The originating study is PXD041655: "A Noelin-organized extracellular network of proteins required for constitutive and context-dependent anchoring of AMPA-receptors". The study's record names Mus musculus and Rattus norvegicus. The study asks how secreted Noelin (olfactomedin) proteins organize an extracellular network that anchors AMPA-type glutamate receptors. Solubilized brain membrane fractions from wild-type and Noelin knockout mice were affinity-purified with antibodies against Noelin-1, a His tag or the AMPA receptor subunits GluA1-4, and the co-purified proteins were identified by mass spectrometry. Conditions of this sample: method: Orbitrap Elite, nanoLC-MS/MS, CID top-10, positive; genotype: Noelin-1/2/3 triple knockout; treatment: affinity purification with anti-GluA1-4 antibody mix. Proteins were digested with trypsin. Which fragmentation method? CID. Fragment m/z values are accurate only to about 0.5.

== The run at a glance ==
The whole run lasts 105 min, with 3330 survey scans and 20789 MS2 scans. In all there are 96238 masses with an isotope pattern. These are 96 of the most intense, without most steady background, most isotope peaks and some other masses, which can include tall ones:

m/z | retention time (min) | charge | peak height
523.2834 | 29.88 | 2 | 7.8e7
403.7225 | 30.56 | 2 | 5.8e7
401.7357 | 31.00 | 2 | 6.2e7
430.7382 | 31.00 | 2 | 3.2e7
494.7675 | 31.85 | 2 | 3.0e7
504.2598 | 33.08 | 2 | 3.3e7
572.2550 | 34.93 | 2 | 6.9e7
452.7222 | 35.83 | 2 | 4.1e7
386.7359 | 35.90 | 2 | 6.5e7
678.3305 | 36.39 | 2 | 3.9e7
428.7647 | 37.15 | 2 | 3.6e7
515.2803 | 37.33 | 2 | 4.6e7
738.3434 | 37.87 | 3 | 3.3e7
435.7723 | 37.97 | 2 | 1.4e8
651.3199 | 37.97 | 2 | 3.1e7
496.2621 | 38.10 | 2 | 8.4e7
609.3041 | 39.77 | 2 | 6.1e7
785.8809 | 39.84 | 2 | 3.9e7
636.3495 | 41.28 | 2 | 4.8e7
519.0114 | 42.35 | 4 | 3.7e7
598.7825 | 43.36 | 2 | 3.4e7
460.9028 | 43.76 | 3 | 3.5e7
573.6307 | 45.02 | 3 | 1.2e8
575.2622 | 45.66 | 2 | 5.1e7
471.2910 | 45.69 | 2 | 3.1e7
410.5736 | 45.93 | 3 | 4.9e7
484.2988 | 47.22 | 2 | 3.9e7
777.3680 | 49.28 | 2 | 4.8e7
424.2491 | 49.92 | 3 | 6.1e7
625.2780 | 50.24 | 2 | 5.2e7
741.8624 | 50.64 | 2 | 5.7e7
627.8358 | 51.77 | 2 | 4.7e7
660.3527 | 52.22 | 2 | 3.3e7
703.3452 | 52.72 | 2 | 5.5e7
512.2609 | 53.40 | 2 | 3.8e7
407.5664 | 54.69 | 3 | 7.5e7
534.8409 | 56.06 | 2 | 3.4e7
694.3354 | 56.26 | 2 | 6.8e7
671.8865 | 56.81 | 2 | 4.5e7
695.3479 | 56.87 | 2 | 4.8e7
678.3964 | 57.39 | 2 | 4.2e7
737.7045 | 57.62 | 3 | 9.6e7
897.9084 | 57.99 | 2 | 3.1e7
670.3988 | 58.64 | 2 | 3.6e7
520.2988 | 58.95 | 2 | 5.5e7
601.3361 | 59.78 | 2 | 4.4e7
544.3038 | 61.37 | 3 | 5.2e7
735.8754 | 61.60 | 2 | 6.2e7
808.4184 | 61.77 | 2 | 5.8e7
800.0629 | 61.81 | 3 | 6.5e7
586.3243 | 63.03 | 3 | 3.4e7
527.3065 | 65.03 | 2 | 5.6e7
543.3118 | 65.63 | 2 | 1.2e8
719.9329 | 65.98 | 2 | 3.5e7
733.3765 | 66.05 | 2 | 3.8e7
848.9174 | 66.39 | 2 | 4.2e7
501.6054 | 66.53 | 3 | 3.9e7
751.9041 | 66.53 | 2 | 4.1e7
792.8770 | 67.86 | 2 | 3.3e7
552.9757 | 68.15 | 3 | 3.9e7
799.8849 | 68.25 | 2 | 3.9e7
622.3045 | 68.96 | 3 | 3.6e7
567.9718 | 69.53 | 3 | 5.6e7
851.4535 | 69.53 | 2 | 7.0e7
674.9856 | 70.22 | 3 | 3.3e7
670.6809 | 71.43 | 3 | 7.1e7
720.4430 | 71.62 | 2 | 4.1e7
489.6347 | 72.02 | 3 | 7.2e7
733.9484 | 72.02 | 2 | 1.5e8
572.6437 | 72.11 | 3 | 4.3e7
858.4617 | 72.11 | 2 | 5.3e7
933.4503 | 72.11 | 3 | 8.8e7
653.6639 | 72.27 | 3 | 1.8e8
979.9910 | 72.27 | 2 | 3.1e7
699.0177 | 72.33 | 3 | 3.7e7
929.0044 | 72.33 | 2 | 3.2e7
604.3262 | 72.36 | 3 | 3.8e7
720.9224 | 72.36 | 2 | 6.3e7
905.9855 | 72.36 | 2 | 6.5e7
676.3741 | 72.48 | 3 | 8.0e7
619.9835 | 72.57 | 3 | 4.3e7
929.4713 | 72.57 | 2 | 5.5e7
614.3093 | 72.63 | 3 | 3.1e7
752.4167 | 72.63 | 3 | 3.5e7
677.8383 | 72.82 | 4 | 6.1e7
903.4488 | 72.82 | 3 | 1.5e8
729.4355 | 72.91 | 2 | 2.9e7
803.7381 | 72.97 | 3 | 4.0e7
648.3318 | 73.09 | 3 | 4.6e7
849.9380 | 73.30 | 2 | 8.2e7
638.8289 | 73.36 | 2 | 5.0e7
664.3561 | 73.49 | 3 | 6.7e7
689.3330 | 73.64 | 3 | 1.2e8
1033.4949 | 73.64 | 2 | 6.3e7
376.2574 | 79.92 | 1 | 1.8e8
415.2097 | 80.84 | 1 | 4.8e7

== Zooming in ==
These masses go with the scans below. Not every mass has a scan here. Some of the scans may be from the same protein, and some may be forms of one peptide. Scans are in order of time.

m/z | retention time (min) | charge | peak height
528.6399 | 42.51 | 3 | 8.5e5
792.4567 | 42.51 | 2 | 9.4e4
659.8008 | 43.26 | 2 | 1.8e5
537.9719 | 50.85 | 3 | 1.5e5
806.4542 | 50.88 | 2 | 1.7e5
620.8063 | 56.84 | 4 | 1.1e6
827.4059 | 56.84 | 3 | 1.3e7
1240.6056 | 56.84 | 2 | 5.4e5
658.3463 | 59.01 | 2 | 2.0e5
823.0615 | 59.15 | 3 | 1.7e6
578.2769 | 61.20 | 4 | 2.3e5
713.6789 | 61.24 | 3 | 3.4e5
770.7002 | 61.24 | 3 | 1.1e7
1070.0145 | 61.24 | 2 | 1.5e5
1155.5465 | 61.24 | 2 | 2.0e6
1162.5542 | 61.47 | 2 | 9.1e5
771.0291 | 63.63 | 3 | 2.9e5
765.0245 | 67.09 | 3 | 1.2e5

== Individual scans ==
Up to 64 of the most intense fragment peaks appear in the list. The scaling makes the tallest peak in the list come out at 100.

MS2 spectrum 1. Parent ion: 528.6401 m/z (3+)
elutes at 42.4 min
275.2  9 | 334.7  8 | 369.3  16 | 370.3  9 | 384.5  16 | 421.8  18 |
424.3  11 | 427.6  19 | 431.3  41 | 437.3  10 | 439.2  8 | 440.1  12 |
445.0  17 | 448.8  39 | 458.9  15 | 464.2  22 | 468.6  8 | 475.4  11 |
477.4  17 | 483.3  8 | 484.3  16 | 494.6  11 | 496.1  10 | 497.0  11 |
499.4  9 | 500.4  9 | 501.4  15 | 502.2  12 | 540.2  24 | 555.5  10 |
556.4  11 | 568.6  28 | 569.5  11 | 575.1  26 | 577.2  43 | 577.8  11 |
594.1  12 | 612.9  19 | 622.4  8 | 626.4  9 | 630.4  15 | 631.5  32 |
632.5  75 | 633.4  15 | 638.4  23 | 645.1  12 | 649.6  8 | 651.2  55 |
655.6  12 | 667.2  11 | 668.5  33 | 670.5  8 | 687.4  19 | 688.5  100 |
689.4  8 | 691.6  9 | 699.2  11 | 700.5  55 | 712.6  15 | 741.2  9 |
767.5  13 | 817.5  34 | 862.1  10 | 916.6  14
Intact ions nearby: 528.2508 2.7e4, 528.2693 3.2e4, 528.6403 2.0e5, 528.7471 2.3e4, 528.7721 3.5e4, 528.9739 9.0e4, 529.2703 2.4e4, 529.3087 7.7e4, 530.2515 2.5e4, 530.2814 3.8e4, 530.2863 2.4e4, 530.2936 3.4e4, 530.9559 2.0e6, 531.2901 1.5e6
Possible peptides:
  ALKQVQVEGLSGNIK - 99%
Source protein: Glutamate receptor 2 (Gria2, P23819)
Ion assignments:
mz,ion
384.5,b7++
424.3,b4-NH3
431.3,y4
448.8,b8++
458.9,y9++
477.4,b9++
577.2,b11++
631.5,y6
668.5,b6
670.5,y7-H2O
688.5,y7
689.4,y7 isotope
700.5,y13++
767.5,b7
817.5,y8
916.6,y9

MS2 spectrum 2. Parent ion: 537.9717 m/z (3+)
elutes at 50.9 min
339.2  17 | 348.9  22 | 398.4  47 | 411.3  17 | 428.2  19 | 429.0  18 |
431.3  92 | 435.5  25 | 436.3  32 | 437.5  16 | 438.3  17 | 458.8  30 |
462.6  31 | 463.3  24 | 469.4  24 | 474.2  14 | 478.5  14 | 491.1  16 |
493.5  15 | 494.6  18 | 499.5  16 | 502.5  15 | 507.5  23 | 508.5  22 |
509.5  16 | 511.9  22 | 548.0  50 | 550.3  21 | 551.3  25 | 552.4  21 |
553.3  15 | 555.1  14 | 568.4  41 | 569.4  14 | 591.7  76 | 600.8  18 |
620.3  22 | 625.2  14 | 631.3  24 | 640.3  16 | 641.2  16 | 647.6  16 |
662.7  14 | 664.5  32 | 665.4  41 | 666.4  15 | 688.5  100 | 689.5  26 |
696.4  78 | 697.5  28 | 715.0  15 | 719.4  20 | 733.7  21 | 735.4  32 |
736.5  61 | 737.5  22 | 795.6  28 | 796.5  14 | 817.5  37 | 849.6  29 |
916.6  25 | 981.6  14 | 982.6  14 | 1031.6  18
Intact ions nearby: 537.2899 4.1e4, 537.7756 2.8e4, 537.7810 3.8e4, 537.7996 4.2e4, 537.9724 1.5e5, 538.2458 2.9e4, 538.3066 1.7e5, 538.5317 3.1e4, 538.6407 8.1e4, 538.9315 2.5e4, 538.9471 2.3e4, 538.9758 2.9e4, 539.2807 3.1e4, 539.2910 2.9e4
Possible peptides:
  (+27.99)-ALKQVQVEGLSGNIK - 40%
  ALK(+27.99)QVQVEGLSGNIK - 40%
The doubt is over which residue is modified.
Source protein: Glutamate receptor 2 (Gria2, P23819), if the peptide is right
Ion assignments, assuming the first:
mz,ion
348.9,b6++
398.4,b7++
431.3,y4
458.8,y9++
462.6,b8++
469.4,b4
548.0,b10++
568.4,b5
569.4,b5 isotope
591.7,b11++
631.3,y6
688.5,y7
689.5,y7 isotope
696.4,b6
697.5,b6 isotope
733.7,b14++
795.6,b7
796.5,b7 isotope
817.5,y8
916.6,y9
981.6,b9

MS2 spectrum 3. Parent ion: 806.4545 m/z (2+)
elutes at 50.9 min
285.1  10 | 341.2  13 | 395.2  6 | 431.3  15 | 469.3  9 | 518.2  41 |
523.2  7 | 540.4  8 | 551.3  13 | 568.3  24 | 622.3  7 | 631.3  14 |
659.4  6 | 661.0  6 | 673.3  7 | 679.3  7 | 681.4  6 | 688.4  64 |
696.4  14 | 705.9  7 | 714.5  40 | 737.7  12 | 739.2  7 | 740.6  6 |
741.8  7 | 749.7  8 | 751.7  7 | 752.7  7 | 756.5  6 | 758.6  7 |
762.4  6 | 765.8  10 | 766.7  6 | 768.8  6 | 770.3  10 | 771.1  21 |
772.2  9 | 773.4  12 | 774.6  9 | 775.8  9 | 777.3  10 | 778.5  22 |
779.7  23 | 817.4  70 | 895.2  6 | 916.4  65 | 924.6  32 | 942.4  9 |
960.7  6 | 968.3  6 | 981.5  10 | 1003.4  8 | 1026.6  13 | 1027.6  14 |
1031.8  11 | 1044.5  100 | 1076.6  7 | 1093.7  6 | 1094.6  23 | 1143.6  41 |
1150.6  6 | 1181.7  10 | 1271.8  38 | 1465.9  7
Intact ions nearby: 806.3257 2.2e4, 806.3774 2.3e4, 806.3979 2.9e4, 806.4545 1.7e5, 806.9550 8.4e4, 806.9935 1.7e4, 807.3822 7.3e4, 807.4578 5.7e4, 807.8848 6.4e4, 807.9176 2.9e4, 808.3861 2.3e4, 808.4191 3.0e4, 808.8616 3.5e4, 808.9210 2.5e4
Against scan 1, the neutral mass is about 28.00 Da heavier. The peaks in common include scan 1's y4, y6, y7, y8 and y9. Shifted by that mass, divided by the ion's charge: that scan's b6 to 696.4, y13++ to 714.5.
Possible peptides:
  ALK(+27.99)QVQVEGLSGNIK - 90%
Source protein: Glutamate receptor 2 (Gria2, P23819)
Ion assignments:
mz,ion
341.2,b3
431.3,y4
469.3,b4
518.2,y5
540.4,a5
551.3,b5-NH3
568.3,b5
631.3,y6
679.3,b6-NH3
688.4,y7
696.4,b6
714.5,y13++
771.1,y14++
778.5,b7-NH3
817.4,y8
916.4,y9
924.6,b8
981.5,b9
1026.6,y10-H2O
1027.6,y10-NH3
1044.5,y10
1076.6,b10-H2O
1094.6,b10
1143.6,y11
1181.7,b11
1271.8,y12
1465.9,b14

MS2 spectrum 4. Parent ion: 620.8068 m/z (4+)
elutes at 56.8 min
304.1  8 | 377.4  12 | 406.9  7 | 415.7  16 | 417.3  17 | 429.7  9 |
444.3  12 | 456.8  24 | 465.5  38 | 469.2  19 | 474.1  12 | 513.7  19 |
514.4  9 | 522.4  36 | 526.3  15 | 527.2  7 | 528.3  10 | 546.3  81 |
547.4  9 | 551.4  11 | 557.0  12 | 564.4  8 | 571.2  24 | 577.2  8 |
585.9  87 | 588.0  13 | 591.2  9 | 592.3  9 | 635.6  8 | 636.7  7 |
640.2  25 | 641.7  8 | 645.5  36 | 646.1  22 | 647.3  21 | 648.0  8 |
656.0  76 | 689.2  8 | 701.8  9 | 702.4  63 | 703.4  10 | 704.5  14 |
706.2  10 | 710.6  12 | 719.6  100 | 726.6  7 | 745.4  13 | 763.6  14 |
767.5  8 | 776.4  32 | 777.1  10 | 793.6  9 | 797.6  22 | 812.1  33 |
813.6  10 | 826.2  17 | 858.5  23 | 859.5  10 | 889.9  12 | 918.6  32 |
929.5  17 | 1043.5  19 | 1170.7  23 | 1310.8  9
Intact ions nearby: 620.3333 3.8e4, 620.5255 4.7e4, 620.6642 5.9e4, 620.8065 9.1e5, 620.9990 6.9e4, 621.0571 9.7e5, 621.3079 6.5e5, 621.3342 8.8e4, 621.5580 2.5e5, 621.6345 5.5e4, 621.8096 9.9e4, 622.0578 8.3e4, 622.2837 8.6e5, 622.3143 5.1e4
Possible peptides:
  RGNAGDC(+71.04)LANPAVPWGQGVEIER - 70%
Source protein: Glutamate receptor 2 (Gria2, P23819), if the peptide is right
Ion assignments:
mz,ion
304.1,y2
406.9,y7-H2O++
417.3,y3
429.7,b8++
444.3,y8++
465.5,b9++
522.4,b10++
528.3,y4-H2O
546.3,y4
547.4,y4 isotope
571.2,b6 or b11++
585.9,y10++
635.6,y11++
645.5,y5
656.0,b13++
702.4,y6
703.4,y6 isotope
704.5,b14++
719.6,y13++
745.4,b7
767.5,y14-H2O++
776.4,y14++
797.6,b15++
812.1,y15++
826.2,b16++
858.5,b8
859.5,b8 isotope
889.9,b17++
918.6,b18++
929.5,b9
1043.5,b10
1170.7,y10
1310.8,b13

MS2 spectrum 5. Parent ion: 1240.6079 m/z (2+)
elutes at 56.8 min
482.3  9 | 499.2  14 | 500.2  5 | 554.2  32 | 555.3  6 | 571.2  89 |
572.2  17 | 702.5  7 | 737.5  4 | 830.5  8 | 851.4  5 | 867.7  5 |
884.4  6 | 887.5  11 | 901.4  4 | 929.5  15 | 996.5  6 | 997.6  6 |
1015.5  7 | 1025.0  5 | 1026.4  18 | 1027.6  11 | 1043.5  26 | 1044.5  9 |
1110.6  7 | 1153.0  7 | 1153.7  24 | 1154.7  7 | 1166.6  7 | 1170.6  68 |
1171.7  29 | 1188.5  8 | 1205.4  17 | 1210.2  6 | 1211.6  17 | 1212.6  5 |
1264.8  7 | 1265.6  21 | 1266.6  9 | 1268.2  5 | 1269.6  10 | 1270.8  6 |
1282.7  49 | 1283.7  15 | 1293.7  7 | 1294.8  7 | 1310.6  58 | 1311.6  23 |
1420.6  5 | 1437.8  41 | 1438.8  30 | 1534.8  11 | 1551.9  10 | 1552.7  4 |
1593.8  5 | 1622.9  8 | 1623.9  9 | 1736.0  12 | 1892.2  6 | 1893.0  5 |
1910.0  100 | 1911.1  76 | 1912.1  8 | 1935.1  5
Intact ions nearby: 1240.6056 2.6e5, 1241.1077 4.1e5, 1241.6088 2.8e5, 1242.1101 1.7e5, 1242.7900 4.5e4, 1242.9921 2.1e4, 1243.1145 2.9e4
Possible peptides:
  RGNAGDC(+71.04)LANPAVPWGQGVEIER - 90%
Source protein: Glutamate receptor 2 (Gria2, P23819)
Ion assignments:
mz,ion
554.2,b6-NH3
555.3,b6-NH3 isotope
571.2,b6
572.2,b6 isotope
702.5,y6
830.5,y7
887.5,y8
901.4,a9
929.5,b9
1015.5,a10
1026.4,b10-NH3
1027.6,b10-NH3 isotope
1043.5,b10
1044.5,b10 isotope
1170.6,y10
1171.7,y10 isotope
1211.6,b12
1212.6,b12 isotope
1269.6,y11
1282.7,a13
1293.7,b13-NH3
1310.6,b13
1311.6,b13 isotope
1437.8,y13
1438.8,y13 isotope
1534.8,y14-NH3
1551.9,y14
1593.8,b15
1736.0,y16
1910.0,y17
1911.1,y17 isotope
1935.1,b19

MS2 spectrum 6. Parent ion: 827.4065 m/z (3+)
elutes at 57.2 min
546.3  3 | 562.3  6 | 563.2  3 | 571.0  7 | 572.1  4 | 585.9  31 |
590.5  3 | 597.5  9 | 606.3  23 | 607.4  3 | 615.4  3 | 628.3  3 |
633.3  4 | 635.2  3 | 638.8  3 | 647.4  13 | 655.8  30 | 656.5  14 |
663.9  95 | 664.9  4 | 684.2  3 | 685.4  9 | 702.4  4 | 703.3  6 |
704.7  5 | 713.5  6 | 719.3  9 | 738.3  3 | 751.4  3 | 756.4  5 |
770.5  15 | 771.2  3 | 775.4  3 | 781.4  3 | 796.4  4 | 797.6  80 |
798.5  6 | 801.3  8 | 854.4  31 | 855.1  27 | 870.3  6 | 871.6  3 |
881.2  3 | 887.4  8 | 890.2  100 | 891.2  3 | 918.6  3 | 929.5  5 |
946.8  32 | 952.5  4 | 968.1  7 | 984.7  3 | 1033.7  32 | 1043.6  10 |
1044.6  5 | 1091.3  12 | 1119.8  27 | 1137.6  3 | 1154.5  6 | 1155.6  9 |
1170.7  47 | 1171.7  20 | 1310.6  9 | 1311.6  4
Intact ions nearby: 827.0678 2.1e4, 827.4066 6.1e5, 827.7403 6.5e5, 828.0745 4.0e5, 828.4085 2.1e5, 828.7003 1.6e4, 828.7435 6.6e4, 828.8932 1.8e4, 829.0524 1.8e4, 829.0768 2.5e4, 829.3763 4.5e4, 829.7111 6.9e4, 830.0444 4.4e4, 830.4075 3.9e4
Possible peptides:
  R(+14.02)GNAGDC(+57.02)LANPAVPWGQGVEIER - 50%
  RGNAGD(+14.02)C(+57.02)LANPAVPWGQGVEIER - 35%
The doubt is over which residue is modified.
Source protein: Glutamate receptor 2 (Gria2, P23819)
Ion assignments, assuming the first:
mz,ion
546.3,y4
571.0,b11++
585.9,y10++
597.5,b12-H2O++
606.3,b12++
655.8,b13++
685.4,y6-NH3
702.4,y6
719.3,y13++
797.6,b15++
887.4,y8
890.2,b17++
918.6,b18++
929.5,b9
968.1,b19++
1043.6,b10
1044.6,b10 isotope
1155.6,y22++
1170.7,y10
1171.7,y10 isotope
1310.6,b13
1311.6,b13 isotope

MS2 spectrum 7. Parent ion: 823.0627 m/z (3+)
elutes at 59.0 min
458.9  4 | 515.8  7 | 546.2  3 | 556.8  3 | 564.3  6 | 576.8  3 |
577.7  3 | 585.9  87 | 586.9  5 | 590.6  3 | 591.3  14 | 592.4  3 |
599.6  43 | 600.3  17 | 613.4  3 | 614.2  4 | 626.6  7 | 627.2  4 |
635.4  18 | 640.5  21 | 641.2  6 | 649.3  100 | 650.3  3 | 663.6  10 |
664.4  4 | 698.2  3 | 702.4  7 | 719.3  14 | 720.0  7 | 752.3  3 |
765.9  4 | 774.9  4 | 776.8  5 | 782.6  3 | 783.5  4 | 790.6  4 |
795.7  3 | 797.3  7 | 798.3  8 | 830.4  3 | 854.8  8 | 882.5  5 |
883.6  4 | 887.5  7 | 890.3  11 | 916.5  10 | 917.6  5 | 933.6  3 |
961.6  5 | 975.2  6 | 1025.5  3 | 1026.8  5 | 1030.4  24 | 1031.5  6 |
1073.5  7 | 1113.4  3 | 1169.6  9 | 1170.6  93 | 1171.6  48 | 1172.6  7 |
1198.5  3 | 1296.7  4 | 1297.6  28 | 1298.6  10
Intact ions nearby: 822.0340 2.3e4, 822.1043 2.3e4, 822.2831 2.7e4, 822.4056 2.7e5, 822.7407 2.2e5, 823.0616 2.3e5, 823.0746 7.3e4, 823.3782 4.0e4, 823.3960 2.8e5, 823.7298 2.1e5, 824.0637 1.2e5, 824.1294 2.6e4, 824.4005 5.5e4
Against scan 5, the neutral mass is about 13.03 Da lighter. Recurring here: that scan's y6, y7, y8 and y10. Moved by the same mass: scan 5's b9 to 916.5, b10 to 1030.4, b12 to 1198.5, b13 to 1297.6.
Possible peptides:
  RGN(+0.98)AGDC(+57.02)LANPAVPWGQGVEIER - 75%
  RGNAGDC(+57.02)LAN(+0.98)PAVPWGQGVEIER - 15%
The doubt is over which residue is modified.
Source protein: Glutamate receptor 2 (Gria2, P23819)
Ion assignments, assuming the first:
mz,ion
546.2,y4
564.3,b11++
585.9,y10++
599.6,b12++
635.4,y11++
640.5,b13-H2O++
649.3,b13++
702.4,y6
719.3,y13++
830.4,y7
887.5,y8
916.5,b9
917.6,b9 isotope
961.6,b19++
1030.4,b10
1031.5,b10 isotope
1073.5,y9
1170.6,y10
1171.6,y10 isotope
1198.5,b12
1297.6,b13
1298.6,b13 isotope

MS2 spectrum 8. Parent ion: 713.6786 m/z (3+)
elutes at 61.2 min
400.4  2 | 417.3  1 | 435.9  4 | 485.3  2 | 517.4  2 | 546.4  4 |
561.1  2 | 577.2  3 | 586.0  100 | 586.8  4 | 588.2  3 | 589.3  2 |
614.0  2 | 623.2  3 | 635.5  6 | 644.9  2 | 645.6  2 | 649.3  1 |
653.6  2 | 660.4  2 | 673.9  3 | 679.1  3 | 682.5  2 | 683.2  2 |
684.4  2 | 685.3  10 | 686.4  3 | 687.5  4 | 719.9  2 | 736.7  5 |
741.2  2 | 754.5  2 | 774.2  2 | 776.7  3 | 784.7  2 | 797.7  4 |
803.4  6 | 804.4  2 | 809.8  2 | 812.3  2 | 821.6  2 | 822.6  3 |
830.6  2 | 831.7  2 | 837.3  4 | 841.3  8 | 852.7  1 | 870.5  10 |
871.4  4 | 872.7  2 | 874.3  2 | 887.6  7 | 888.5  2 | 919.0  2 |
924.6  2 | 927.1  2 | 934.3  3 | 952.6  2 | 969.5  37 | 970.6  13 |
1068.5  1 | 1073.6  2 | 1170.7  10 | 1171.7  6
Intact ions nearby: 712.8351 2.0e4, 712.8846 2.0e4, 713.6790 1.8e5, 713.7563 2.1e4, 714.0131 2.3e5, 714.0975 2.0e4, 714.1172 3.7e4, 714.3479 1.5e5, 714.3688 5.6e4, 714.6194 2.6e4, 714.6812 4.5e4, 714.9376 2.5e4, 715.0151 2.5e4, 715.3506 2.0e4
Against scan 5, the neutral mass is about 341.19 Da lighter. The peaks in common include that scan's y7, y8 and y10. Moved by the same mass: that scan's b9 to 588.2 (b6 here), b13 to 969.5 (b10 here).
Possible peptides:
  AGDC(+57.02)LANPAVPWGQGVEIER - 99%
Source protein: Glutamate receptor 2 (Gria2, P23819)
Ion assignments:
mz,ion
485.3,b10++
517.4,b5
546.4,y4
586.0,y10++
588.2,b6
635.5,y11++
685.3,b7-NH3
686.4,b7-NH3 isotope
776.7,y14++
830.6,y7
870.5,b9 or y8-NH3
887.6,y8
888.5,y8 isotope
969.5,b10
970.6,b10 isotope
1170.7,y10
1171.7,y10 isotope

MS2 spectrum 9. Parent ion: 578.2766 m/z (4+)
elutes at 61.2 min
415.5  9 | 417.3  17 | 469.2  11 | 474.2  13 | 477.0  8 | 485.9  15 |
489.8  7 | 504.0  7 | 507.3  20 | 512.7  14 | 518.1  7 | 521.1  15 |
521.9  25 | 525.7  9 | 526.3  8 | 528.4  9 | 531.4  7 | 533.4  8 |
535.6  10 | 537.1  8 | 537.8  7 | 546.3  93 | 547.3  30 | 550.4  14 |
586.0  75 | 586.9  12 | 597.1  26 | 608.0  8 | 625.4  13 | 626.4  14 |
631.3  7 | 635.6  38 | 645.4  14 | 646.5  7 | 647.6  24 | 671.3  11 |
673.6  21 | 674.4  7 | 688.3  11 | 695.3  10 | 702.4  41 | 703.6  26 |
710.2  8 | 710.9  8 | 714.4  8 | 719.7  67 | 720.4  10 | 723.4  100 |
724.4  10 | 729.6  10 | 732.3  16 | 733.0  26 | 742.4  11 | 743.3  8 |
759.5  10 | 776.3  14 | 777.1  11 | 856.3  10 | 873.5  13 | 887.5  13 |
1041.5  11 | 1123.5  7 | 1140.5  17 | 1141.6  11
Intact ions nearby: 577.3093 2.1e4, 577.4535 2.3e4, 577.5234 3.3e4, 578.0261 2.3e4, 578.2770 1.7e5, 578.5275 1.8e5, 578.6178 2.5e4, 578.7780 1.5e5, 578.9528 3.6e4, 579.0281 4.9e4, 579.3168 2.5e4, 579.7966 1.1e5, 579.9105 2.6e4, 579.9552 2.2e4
Against scan 8, this peptide measures about 171.06 Da heavier. Shared peaks include that scan's y4, y8, y10++, y11++ and y14++. Shifted by that mass: scan 8's b5 to 688.3 (b7 here), b6 to 759.5 (b8 here), b10 to 1140.5 (b12 here).
Possible peptides:
  GNAGDC(+57.02)LANPAVPWGQGVEIER - 99%
Source protein: Glutamate receptor 2 (Gria2, P23819)
Ion assignments:
mz,ion
417.3,y3
546.3,y4
547.3,y4 isotope
586.0,y10++
635.6,y11++
645.4,y5
646.5,y5 isotope
671.3,y12++ or b7-NH3
688.3,b7
702.4,y6
719.7,y13++
759.5,b8
776.3,y14++
856.3,b9-NH3
873.5,b9
887.5,y8
1041.5,b11
1123.5,b12-NH3
1140.5,b12
1141.6,b12 isotope

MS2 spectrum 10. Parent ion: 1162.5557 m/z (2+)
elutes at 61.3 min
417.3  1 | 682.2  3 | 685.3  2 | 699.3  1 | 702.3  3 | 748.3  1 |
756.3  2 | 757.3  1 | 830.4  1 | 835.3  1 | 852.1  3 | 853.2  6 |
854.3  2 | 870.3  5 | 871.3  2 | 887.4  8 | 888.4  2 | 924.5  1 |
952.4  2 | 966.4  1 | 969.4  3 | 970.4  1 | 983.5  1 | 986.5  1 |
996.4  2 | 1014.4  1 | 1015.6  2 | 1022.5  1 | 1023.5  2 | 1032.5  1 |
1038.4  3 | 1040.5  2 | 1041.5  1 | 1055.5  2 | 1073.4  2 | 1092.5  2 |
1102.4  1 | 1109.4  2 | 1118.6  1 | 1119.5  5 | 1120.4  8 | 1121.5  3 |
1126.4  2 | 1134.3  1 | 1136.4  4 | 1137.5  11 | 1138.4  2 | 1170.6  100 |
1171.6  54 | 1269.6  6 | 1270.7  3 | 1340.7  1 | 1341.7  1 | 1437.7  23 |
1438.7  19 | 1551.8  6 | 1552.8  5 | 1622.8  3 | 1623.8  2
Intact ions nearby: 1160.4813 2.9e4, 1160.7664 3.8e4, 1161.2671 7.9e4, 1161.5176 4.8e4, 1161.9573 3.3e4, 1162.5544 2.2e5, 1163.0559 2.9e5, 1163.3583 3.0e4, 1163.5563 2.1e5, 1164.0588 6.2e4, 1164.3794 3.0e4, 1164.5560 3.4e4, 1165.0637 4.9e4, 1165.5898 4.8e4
Compared with scan 5, this peptide measures about 156.10 Da lighter. Shared peaks include that scan's y7, y10, y11, y13 and y14.
Possible peptides:
  GNAGDC(+71.04)LANPAVPWGQGVEIER - 65%
Source protein: Glutamate receptor 2 (Gria2, P23819), if the peptide is right
Ion assignments:
mz,ion
417.3,y3
756.3,b8-NH3
757.3,b8-NH3 isotope
830.4,y7
870.3,b9-NH3
871.3,b9-NH3 isotope
1038.4,b11-NH3
1136.4,b12-H2O
1137.5,b12-NH3
1138.4,b12-NH3 isotope
1170.6,y10
1171.6,y10 isotope
1269.6,y11
1270.7,y11 isotope
1437.7,y13
1438.7,y13 isotope
1551.8,y14
1552.8,y14 isotope

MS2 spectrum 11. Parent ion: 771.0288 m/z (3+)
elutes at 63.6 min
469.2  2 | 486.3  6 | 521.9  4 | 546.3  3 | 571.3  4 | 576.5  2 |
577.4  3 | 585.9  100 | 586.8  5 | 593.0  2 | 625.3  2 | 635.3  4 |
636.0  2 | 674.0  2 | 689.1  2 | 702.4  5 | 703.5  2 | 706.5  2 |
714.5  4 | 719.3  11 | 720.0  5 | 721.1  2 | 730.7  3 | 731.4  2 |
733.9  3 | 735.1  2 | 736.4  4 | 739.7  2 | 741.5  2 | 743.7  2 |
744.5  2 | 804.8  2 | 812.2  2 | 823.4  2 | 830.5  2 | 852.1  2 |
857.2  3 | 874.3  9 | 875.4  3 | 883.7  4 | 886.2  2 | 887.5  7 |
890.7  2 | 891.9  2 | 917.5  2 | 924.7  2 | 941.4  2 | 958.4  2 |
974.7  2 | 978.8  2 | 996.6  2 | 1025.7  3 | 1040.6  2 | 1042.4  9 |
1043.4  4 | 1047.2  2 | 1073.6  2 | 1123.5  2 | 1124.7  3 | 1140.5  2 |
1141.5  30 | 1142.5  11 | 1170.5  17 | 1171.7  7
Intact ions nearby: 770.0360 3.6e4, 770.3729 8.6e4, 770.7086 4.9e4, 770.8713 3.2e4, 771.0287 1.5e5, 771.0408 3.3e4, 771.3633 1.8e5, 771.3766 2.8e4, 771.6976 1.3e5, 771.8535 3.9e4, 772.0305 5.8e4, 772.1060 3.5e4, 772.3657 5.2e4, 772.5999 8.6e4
Against scan 9, the neutral mass is about 0.99 Da heavier. Shared peaks include that scan's y4, y6, y8, y10++, y11++ and y13++.
Possible peptides:
  GN(+0.98)AGDC(+57.02)LANPAVPWGQGVEIER - 75%
  GNAGDC(+57.02)LAN(+0.98)PAVPWGQGVEIER - 5%
The doubt is over which residue is modified.
Source protein: Glutamate receptor 2 (Gria2, P23819)
Ion assignments, assuming the first:
mz,ion
521.9,b11++
546.3,y4
571.3,b12++
585.9,y10++
635.3,y11++
702.4,y6
703.5,y6 isotope
719.3,y13++
874.3,b9
875.4,b9 isotope
887.5,y8
1042.4,b11
1043.4,b11 isotope
1141.5,b12
1142.5,b12 isotope
1170.5,y10
1171.7,y10 isotope

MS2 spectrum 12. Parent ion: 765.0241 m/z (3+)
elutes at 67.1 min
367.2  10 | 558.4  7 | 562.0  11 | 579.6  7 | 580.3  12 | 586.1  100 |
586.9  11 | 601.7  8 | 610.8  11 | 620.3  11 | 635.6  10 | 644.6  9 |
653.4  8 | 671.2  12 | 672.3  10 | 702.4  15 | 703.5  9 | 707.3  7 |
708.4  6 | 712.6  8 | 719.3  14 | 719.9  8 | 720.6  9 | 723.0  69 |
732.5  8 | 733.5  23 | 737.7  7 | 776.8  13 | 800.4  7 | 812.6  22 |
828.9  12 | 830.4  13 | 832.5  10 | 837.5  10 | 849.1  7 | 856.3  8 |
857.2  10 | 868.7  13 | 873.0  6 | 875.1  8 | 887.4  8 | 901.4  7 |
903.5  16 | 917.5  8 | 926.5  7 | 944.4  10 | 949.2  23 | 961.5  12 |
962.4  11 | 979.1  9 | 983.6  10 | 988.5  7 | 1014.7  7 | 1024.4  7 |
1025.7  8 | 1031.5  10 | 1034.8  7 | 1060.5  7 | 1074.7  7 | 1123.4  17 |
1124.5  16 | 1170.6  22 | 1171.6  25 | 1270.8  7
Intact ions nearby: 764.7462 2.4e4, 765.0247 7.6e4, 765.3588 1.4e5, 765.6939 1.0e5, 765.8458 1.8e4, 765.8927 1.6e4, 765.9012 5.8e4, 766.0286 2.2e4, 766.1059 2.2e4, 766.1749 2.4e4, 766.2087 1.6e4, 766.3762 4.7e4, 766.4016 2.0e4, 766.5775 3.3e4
Possible peptides:
  GN(-17.03)AGDC(+57.02)LANPAVPWGQGVEIER - 35%
Source protein: Glutamate receptor 2 (Gria2, P23819), if the peptide is right
Ion assignments:
mz,ion
586.1,y10++
601.7,b13-H2O++
610.8,b13++
635.6,y11++
671.2,b7
702.4,y6
719.3,y13++
732.5,b15++
776.8,y14++
830.4,y7
856.3,b9
868.7,y16++
887.4,y8
1024.4,b11
1123.4,b12
1170.6,y10

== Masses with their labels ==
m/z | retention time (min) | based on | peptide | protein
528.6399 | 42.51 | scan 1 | ALKQVQVEGLSGNIK | Gria2
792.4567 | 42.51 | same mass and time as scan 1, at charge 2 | ALKQVQVEGLSGNIK | Gria2
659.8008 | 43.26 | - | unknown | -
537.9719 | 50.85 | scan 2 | (+27.99)-ALKQVQVEGLSGNIK (only a guess) | Gria2, if the peptide is right
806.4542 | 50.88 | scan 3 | ALK(+27.99)QVQVEGLSGNIK | Gria2
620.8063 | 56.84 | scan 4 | RGNAGDC(+71.04)LANPAVPWGQGVEIER (uncertain) | Gria2, if the peptide is right
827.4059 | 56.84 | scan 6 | R(+14.02)GNAGDC(+57.02)LANPAVPWGQGVEIER (site uncertain) | Gria2
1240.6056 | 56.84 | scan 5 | RGNAGDC(+71.04)LANPAVPWGQGVEIER | Gria2
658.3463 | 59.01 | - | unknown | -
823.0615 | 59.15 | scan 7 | RGN(+0.98)AGDC(+57.02)LANPAVPWGQGVEIER (site uncertain) | Gria2
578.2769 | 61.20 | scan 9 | GNAGDC(+57.02)LANPAVPWGQGVEIER | Gria2
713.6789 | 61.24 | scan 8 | AGDC(+57.02)LANPAVPWGQGVEIER | Gria2
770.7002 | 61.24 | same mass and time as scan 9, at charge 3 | GNAGDC(+57.02)LANPAVPWGQGVEIER | Gria2
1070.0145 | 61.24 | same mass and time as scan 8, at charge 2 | AGDC(+57.02)LANPAVPWGQGVEIER | Gria2
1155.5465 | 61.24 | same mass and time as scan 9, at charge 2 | GNAGDC(+57.02)LANPAVPWGQGVEIER | Gria2
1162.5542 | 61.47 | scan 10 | GNAGDC(+71.04)LANPAVPWGQGVEIER (uncertain) | Gria2, if the peptide is right
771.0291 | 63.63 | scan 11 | GN(+0.98)AGDC(+57.02)LANPAVPWGQGVEIER (site uncertain) | Gria2
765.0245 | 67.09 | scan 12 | GN(-17.03)AGDC(+57.02)LANPAVPWGQGVEIER (only a guess) | Gria2, if the peptide is right

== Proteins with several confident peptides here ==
- Scans 1, 3, 5, 6, 7, 8, 9 and 11: 4 peptides of Glutamate receptor 2 (Gria2, P23819). These scans cover residues 324-361 of its 883 residues. Scans 2, 4, 10 and 12 may belong here too.